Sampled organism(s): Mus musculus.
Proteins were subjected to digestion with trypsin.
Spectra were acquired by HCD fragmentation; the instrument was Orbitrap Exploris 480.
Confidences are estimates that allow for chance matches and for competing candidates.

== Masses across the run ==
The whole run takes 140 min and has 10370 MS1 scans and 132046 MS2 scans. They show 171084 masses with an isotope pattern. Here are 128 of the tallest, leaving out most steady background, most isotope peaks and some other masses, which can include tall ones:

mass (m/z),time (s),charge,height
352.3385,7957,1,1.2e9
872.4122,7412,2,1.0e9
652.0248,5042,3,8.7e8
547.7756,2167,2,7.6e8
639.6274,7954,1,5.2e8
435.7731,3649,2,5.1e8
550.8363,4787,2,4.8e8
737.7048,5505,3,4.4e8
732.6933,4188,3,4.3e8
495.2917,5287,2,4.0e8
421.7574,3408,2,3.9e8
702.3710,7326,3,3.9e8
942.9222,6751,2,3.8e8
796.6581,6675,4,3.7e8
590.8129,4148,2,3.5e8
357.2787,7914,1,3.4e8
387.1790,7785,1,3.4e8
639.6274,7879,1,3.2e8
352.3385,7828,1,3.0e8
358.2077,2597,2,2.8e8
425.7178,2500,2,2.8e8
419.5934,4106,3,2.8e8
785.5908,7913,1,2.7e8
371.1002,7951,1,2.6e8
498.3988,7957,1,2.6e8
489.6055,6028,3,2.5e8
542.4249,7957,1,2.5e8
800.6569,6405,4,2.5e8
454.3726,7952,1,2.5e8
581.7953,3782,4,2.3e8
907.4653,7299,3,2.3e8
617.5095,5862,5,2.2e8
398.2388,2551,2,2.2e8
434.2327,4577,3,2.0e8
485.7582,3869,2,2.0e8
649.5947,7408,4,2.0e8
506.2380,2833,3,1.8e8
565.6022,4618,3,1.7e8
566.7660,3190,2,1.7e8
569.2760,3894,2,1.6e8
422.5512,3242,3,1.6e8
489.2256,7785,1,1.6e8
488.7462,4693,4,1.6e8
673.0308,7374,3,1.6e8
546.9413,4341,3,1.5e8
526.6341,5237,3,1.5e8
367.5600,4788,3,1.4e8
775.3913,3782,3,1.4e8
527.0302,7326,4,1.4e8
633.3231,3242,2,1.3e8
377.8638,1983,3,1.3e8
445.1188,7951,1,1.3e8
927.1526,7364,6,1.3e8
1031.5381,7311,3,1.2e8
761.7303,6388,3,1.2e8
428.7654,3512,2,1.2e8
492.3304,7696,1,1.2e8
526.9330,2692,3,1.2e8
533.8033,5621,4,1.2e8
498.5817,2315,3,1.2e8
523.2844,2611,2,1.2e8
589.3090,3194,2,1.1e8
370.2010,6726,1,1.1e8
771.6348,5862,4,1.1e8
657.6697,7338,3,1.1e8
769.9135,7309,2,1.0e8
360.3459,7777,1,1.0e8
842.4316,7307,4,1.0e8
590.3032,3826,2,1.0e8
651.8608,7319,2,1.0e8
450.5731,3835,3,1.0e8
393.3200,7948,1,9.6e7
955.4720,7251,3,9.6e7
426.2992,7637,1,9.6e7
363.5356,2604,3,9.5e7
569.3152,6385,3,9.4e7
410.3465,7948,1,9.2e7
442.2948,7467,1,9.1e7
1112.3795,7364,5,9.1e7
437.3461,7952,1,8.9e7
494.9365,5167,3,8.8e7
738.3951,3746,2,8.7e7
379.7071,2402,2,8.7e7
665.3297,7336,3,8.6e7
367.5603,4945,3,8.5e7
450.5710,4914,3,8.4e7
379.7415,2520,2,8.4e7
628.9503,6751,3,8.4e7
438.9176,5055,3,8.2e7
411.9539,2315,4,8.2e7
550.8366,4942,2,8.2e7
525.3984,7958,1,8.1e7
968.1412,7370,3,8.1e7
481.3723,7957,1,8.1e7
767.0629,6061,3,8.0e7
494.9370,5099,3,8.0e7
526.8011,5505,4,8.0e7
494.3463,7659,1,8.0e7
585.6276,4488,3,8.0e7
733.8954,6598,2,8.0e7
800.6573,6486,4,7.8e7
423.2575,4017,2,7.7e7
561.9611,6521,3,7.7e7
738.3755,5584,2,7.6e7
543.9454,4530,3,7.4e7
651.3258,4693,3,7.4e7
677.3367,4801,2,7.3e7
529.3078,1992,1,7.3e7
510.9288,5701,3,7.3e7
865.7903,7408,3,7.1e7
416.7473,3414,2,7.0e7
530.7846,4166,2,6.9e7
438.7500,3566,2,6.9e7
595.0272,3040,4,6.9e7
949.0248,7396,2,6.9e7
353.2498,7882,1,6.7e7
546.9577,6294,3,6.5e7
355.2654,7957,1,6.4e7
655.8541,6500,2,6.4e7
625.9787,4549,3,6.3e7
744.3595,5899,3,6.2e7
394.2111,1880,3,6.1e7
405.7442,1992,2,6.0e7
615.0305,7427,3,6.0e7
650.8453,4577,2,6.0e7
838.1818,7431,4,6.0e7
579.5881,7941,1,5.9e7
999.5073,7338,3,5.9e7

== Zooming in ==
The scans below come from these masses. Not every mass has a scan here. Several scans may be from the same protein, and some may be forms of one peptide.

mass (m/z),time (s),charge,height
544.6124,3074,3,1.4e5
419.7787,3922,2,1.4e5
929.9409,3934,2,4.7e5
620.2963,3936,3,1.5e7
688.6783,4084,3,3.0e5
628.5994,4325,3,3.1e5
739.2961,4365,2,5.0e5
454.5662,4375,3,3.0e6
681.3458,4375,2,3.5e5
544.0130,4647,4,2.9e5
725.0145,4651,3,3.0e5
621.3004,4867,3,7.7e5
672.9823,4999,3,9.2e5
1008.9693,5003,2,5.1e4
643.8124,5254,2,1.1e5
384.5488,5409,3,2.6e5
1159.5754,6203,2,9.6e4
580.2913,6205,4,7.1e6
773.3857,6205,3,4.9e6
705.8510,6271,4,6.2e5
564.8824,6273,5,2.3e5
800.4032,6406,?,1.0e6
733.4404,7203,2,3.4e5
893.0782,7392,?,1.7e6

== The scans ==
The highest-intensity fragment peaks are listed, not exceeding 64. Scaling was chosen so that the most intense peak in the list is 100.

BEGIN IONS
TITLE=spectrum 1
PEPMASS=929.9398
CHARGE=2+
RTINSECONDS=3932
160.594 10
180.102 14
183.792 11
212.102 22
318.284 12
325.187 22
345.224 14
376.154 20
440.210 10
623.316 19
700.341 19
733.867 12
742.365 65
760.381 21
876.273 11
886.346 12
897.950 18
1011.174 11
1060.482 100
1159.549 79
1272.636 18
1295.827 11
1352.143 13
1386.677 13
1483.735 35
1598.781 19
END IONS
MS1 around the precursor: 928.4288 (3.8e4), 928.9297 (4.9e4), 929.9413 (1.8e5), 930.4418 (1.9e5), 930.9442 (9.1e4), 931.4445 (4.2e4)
Candidate sequences:
#1 IM[Oxidation]DPNIVGNEHYDVAR, 99%
Protein: ATP synthase F(1) complex catalytic subunit beta, mitochondrial (Atp5f1b, P56480)
Assignments:
  345.22 y3
  623.32 y5
  760.38 y6
  1060.48 y9
  1159.55 y10
  1272.64 y11
  1386.68 y12
  1483.74 y13
  742.37 y13^2
  376.15 b3
  700.34 b6
  733.87 y13-NH3^2
  897.95 prec-CH4SO^2
  212.10 internal-PN
  325.19 internal-PNI

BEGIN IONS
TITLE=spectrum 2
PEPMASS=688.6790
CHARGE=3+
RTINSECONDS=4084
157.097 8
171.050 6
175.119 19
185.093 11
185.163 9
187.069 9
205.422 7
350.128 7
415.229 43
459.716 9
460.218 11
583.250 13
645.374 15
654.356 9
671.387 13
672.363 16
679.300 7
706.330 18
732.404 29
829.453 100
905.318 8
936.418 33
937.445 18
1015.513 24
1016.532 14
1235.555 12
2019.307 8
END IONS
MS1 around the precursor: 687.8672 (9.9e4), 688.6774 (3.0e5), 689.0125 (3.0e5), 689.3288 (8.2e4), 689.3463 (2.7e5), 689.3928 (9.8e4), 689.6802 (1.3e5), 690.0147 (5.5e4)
Candidate sequences:
#1 KEEYGVTELGEPSNSAVVR, 90%
Protein: Interferon-induced transmembrane protein 2 (Ifitm2, Q99J93)
Assignments:
  175.12 y1
  645.37 y6
  732.40 y7
  829.45 y8
  415.23 y8^2
  1015.51 y10
  706.33 b6
  936.42 b8
  1235.56 b11
  185.09 b3-H2O^2
  459.72 b8-H2O^2
  157.10 internal-GV
  187.07 internal-GE

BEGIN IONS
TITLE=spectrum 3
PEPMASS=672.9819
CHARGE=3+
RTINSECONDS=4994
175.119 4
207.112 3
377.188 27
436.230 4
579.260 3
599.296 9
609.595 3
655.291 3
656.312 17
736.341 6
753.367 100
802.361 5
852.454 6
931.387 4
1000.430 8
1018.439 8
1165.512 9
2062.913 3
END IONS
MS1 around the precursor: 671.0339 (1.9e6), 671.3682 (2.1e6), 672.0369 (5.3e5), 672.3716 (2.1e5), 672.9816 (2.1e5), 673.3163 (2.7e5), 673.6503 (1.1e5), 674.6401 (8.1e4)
Candidate sequences:
#1 LDDKNTDESFVPGYNFR, 99%
Protein: P2X purinoceptor 7 (P2rx7, Q9Z1M0)
Assignments:
  175.12 y1
  436.23 y3
  599.30 y4
  656.31 y5
  753.37 y6
  377.19 y6^2
  802.36 b7
  931.39 b8
  1018.44 b9
  1165.51 b10
  736.34 y6-NH3
  1000.43 b9-H2O
  579.26 internal-PGYNF

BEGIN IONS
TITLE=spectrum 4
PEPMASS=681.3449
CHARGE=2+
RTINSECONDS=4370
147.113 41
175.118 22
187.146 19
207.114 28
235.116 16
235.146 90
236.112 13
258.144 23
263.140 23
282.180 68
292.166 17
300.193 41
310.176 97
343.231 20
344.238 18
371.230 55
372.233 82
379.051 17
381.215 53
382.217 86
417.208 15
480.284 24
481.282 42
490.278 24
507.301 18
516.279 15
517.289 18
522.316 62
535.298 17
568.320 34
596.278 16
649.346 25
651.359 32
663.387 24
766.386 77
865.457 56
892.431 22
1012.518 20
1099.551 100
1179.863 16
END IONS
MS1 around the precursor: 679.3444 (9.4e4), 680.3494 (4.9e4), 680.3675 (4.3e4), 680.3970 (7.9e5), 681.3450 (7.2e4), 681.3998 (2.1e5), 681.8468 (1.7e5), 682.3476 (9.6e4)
Candidate sequences:
#1 YVSFVDEPHIR, 99%
Protein: P2X purinoceptor 7 (P2rx7, Q9Z1M0)
Assignments:
  175.12 y1
  522.32 y4
  651.36 y5
  766.39 y6
  865.46 y7
  1012.52 y8
  1099.55 y9
  263.14 b2
  235.15 a2

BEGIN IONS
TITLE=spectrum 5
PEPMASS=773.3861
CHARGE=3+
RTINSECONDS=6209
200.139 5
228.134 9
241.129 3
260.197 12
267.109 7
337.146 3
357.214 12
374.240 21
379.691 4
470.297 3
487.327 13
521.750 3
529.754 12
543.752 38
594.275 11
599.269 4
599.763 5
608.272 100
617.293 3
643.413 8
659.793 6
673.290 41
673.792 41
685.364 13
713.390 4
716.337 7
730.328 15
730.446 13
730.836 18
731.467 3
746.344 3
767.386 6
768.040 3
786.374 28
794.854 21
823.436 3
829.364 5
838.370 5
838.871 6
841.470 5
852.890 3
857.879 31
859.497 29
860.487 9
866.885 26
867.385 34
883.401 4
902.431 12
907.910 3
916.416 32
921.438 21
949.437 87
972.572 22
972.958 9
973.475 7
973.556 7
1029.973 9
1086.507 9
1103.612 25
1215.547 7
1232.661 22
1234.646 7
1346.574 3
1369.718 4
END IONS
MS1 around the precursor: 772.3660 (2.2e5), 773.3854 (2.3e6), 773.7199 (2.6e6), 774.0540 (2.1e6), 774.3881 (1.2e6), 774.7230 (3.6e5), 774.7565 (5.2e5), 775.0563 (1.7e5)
Candidate sequences:
#1 TREGNDLYHEMIESGVINLK, 99%
Protein: ATP synthase F(1) complex catalytic subunit beta, mitochondrial (Atp5f1b, P56480)
Assignments:
  260.20 y2
  374.24 y3
  487.33 y4
  643.41 y6
  730.45 y7
  859.50 y8
  972.57 y9
  1103.61 y10
  1232.66 y11
  1369.72 y12
  685.36 y12^2
  823.44 y14^2
  673.29 b6
  337.15 b6^2
  786.37 b7
  949.44 b8
  1086.51 b9
  543.75 b9^2
  1215.55 b10
  608.27 b10^2
  1346.57 b11
  673.79 b11^2
  730.33 b12^2
  794.85 b13^2
  838.37 b14^2
  866.89 b15^2
  916.42 b16^2
  972.96 b17^2
  1029.97 b18^2
  357.21 y3-NH3
  470.30 y4-NH3
  841.47 y8-H2O
  241.13 b2-NH3
  599.27 b10-H2O^2
  599.76 b10-NH3^2
  829.36 b14-H2O^2
  857.88 b15-H2O^2
  907.91 b16-NH3^2
  921.44 a8
  767.39 prec-H2O^3
  200.14 internal-IN-CO
  228.13 internal-IN
  267.11 internal-HE
  730.84 b12^2 M+1
  838.87 b14^2 M+1
  867.39 b15^2 M+1

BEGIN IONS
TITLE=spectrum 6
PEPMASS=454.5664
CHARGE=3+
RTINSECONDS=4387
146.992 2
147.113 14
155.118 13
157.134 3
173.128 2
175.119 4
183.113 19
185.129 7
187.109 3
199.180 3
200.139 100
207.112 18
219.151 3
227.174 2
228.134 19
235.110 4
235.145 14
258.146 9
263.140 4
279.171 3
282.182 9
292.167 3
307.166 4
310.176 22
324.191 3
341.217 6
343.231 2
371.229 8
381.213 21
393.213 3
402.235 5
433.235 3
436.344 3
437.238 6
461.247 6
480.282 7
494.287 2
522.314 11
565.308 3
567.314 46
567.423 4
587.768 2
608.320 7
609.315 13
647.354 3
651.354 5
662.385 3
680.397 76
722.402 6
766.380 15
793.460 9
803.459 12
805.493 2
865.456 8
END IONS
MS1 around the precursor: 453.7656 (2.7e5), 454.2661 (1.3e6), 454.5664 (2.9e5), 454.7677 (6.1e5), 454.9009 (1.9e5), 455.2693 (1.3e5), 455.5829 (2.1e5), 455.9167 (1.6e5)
Same neutral mass as scan 4, at another charge and at about the same time. Shared peaks include scan 4's b2, y1, y4, y5, y6 and y7.
Candidate sequences:
#1 YVSFVDEPHIR, 90%
Protein: P2X purinoceptor 7 (P2rx7, Q9Z1M0)
Assignments:
  175.12 y1
  522.31 y4
  651.35 y5
  766.38 y6
  865.46 y7
  433.24 y7^2
  263.14 b2
  235.15 a2

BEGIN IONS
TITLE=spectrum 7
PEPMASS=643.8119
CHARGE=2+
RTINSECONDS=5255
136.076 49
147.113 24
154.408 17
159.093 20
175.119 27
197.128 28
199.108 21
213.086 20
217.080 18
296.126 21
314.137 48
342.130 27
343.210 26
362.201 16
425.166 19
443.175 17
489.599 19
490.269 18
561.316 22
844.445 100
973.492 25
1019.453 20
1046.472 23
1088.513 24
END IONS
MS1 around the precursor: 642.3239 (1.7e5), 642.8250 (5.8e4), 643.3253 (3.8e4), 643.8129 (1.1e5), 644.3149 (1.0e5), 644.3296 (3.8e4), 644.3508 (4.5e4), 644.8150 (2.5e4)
Candidate sequences:
#1 TPDEPWAFPAR, 99%
Protein: Staphylococcal nuclease domain-containing protein 1 (Snd1, Q78PY7)
Assignments:
  175.12 y1
  343.21 y3
  490.27 y4
  561.32 y5
  844.45 y7
  973.49 y8
  1088.51 y9
  199.11 b2
  314.14 b3
  443.18 b4
  296.13 b3-H2O
  425.17 b4-H2O
  213.09 internal-PD
  342.13 internal-PDE
  159.09 Imm-W

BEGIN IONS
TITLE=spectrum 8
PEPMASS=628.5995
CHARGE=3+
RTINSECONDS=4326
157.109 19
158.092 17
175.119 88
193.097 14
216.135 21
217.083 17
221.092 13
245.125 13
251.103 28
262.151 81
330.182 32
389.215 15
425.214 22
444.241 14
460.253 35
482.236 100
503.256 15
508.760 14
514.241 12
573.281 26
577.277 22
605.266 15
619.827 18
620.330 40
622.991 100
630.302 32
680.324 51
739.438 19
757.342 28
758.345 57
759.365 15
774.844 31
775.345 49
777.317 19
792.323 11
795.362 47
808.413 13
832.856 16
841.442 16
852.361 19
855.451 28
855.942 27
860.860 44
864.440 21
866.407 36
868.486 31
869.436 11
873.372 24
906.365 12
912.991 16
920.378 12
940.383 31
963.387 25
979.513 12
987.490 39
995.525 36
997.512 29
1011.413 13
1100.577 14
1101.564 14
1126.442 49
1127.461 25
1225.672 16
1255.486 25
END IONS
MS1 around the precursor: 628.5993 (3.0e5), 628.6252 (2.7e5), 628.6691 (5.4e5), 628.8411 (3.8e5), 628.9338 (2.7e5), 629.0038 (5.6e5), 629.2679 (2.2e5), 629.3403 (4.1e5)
Candidate sequences:
#1 YGDFRADDADEFGYSR, 99%
Protein: Staphylococcal nuclease domain-containing protein 1 (Snd1, Q78PY7)
Assignments:
  175.12 y1
  262.15 y2
  425.21 y3
  482.24 y4
  758.35 y6
  873.37 y7
  774.84 y13^2
  860.86 y15^2
  221.09 b2
  940.38 b8
  1011.41 b9
  1126.44 b10
  1255.49 b11
  157.11 y1-H2O
  158.09 y1-NH3
  245.13 y2-NH3
  193.10 a2
  775.35 y13^2 M+1

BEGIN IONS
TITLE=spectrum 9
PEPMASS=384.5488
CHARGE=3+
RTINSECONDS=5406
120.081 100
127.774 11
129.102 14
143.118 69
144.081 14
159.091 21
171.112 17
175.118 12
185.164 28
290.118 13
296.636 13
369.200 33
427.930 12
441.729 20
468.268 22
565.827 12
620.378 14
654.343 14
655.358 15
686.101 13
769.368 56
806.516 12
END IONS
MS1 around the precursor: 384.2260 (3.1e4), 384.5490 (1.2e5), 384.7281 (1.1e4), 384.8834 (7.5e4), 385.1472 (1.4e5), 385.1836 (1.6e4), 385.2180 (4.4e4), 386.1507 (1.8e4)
Candidate sequences:
#1 GLVLDWVHGR, 99%
Protein: WD repeat-containing protein 81 (Wdr81, Q5ND34)
Assignments:
  175.12 y1
  369.20 y3
  468.27 y4
  654.34 y5
  769.37 y6
  441.73 y7^2
  171.11 b2
  143.12 a2
  159.09 Imm-W

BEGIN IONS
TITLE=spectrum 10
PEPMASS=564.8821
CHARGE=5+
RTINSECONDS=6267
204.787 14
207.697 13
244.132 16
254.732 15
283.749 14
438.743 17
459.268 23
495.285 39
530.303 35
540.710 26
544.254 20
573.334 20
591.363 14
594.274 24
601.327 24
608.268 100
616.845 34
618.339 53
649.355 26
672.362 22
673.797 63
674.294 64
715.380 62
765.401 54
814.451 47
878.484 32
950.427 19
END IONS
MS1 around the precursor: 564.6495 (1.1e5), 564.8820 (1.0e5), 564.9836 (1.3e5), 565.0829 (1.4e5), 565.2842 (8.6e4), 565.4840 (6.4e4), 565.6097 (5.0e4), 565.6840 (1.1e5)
Candidate sequences:
#1 TREGNDLYHEMIESGVINLKDATSK, 90%
Protein: ATP synthase F(1) complex catalytic subunit beta, mitochondrial (Atp5f1b, P56480)
Assignments:
  649.36 y6
  438.74 y8^2
  495.29 y9^2
  573.33 y11^2
  616.85 y12^2
  608.27 b10^2
  673.80 b11^2
  672.36 y13-H2O^2
  244.13 internal-SGV
  674.29 b11^2 M+1

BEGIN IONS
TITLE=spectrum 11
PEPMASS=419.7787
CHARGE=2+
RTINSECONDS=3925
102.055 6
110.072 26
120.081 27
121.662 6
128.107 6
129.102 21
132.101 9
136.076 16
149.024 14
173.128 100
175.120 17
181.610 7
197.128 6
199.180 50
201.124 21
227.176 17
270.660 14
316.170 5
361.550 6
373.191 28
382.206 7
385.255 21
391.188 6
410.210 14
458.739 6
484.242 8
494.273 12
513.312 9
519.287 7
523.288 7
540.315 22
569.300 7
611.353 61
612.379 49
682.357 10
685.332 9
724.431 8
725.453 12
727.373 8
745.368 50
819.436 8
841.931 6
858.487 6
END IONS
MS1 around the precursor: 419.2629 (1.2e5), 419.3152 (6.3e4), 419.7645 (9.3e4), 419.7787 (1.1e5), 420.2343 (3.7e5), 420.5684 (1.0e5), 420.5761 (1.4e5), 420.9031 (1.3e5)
Candidate sequences:
#1 LLVQPIR, 95%
Protein: WD repeat-containing protein 81 (Wdr81, Q5ND34)
Assignments:
  175.12 y1
  385.26 y3
  513.31 y4
  612.38 y5
  725.45 y6
  227.18 b2
  199.18 a2

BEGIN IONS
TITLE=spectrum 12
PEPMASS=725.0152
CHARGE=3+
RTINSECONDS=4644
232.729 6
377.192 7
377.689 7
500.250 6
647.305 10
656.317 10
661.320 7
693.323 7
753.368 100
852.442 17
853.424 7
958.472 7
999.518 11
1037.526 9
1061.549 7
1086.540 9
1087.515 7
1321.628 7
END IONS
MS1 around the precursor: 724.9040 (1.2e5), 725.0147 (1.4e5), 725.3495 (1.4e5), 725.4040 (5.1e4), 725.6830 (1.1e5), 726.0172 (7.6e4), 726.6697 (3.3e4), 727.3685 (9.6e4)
Compared with scan 3, this peptide measures about 156.10 Da heavier. Recurring here: that scan's y5, y6 and y6^2. Moved by the same mass: that scan's b7 to 958.47 (b8 here), b10 to 1321.63 (b11 here).
Candidate sequences:
#1 RLDDKNTDESFVPGYNFR, 90%
Protein: P2X purinoceptor 7 (P2rx7, Q9Z1M0)
Assignments:
  656.32 y5
  753.37 y6
  377.19 y6^2
  852.44 y7
  999.52 y8
  1086.54 y9
  500.25 b4
  958.47 b8
  1087.52 b9
  1321.63 b11
  661.32 b11^2

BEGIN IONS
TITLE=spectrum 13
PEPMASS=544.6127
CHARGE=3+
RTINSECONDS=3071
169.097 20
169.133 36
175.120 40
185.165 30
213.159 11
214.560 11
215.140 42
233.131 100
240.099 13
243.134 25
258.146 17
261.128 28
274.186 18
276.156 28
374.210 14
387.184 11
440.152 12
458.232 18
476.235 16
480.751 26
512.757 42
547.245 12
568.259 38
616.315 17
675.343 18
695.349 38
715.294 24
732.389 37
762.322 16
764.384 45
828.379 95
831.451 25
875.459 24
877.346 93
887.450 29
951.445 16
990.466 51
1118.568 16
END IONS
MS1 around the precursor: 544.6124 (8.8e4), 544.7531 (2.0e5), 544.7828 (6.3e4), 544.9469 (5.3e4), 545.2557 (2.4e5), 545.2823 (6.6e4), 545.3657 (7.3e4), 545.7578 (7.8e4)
Candidate sequences:
#1 LESALQDTVKEQDR, 99%
Protein: Inhibitor of nuclear factor kappa-B kinase subunit beta (Ikbkb, O88351)
Assignments:
  175.12 y1
  547.25 y4
  675.34 y5
  875.46 y7
  616.32 y10^2
  695.35 y12^2
  243.13 b2
  215.14 a2

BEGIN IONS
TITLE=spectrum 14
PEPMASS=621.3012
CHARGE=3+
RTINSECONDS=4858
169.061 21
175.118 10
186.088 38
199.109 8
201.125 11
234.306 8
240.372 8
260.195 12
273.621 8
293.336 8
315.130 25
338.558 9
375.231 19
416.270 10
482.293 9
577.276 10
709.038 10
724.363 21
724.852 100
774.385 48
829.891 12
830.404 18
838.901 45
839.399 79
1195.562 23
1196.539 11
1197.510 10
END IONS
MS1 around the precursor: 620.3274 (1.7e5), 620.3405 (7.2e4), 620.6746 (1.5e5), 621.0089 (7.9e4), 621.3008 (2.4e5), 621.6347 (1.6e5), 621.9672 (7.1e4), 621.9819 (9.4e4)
Candidate sequences:
#1 GQEVPRPQMDFSDLSR, 99%
Protein: P2X purinoceptor 7 (P2rx7, Q9Z1M0)
Assignments:
  175.12 y1
  375.23 y3
  724.36 y6
  839.40 y7
  1195.56 y10
  724.85 y12^2
  774.39 y13^2
  838.90 y14^2
  186.09 b2
  315.13 b3
  829.89 y14-H2O^2
  830.40 y14-NH3^2
  169.06 b2-NH3
  201.13 internal-LS

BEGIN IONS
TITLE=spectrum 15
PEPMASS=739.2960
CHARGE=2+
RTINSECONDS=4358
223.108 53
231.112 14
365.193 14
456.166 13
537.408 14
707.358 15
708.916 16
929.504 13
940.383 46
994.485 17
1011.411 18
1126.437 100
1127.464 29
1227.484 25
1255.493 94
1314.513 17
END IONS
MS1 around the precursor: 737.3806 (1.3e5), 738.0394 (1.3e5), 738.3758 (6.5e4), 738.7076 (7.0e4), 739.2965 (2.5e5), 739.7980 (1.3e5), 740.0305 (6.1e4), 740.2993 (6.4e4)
Compared with scan 8, the neutral mass is about 406.20 Da lighter. Recurring here: scan 8's b8, b9, b10 and b11.
Candidate sequences:
#1 YGDFRADDADEFG, 90%
Protein: Staphylococcal nuclease domain-containing protein 1 (Snd1, Q78PY7)
Assignments:
  223.11 y2
  1314.51 y12
  940.38 b8
  1011.41 b9
  1126.44 b10
  1255.49 b11
  1227.48 a11

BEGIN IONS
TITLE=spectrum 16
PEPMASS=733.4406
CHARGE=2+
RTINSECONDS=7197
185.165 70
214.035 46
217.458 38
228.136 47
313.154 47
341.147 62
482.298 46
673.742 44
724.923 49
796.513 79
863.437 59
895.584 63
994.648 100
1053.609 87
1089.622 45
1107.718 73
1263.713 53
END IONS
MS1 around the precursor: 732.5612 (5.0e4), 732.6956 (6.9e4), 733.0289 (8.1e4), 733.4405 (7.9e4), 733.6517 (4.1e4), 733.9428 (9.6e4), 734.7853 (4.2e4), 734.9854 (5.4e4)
Candidate sequences:
#1 GDSVIVVLRNPLIA, 90%
Protein: Small nuclear ribonucleoprotein Sm D2 (Snrpd2, P62317)
Assignments:
  796.51 y7
  895.58 y8
  994.65 y9
  1107.72 y10
  1053.61 b10
  341.15 b4-H2O
  724.92 prec-NH3^2

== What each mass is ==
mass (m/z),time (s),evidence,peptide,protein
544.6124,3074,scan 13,LESALQDTVKEQDR,Ikbkb
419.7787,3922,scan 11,LLVQPIR,Wdr81
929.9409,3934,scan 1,IM[Oxidation]DPNIVGNEHYDVAR,Atp5f1b
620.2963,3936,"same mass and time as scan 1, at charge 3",IM[Oxidation]DPNIVGNEHYDVAR,Atp5f1b
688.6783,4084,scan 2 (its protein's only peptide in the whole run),KEEYGVTELGEPSNSAVVR,Ifitm2 (rests on one peptide)
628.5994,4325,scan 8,YGDFRADDADEFGYSR,Snd1
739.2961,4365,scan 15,YGDFRADDADEFG,Snd1
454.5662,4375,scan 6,YVSFVDEPHIR,P2rx7
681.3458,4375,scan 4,YVSFVDEPHIR,P2rx7
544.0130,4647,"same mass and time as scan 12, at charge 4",RLDDKNTDESFVPGYNFR,P2rx7
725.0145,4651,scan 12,RLDDKNTDESFVPGYNFR,P2rx7
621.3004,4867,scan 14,GQEVPRPQMDFSDLSR,P2rx7
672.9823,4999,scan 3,LDDKNTDESFVPGYNFR,P2rx7
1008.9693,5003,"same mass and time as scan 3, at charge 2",LDDKNTDESFVPGYNFR,P2rx7
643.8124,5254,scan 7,TPDEPWAFPAR,Snd1
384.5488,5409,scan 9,GLVLDWVHGR,Wdr81
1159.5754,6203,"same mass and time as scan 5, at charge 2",TREGNDLYHEMIESGVINLK,Atp5f1b
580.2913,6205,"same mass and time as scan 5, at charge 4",TREGNDLYHEMIESGVINLK,Atp5f1b
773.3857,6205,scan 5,TREGNDLYHEMIESGVINLK,Atp5f1b
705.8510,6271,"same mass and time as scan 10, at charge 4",TREGNDLYHEMIESGVINLKDATSK,Atp5f1b
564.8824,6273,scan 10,TREGNDLYHEMIESGVINLKDATSK,Atp5f1b
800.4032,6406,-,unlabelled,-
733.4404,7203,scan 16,GDSVIVVLRNPLIA,Snrpd2
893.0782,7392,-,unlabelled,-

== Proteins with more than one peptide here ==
- Scans 1, 5 and 10: 3 peptides of ATP synthase F(1) complex catalytic subunit beta, mitochondrial (Atp5f1b, P56480). These scans cover residues 240-264 and 407-422 of its 529 residues.
- Scans 3, 4, 6, 12 and 14: 4 peptides of P2X purinoceptor 7 (P2rx7, Q9Z1M0). These scans cover residues 277-294, 400-410 and 426-441 of its 595 residues.
- Scans 7, 8 and 15: 3 peptides of Staphylococcal nuclease domain-containing protein 1 (Snd1, Q78PY7). These scans cover residues 73-83 and 895-910 of its 910 residues.
- Scans 9 and 11: 2 peptides of WD repeat-containing protein 81 (Wdr81, Q5ND34). These scans cover residues 345-354 and 606-612 of its 1934 residues.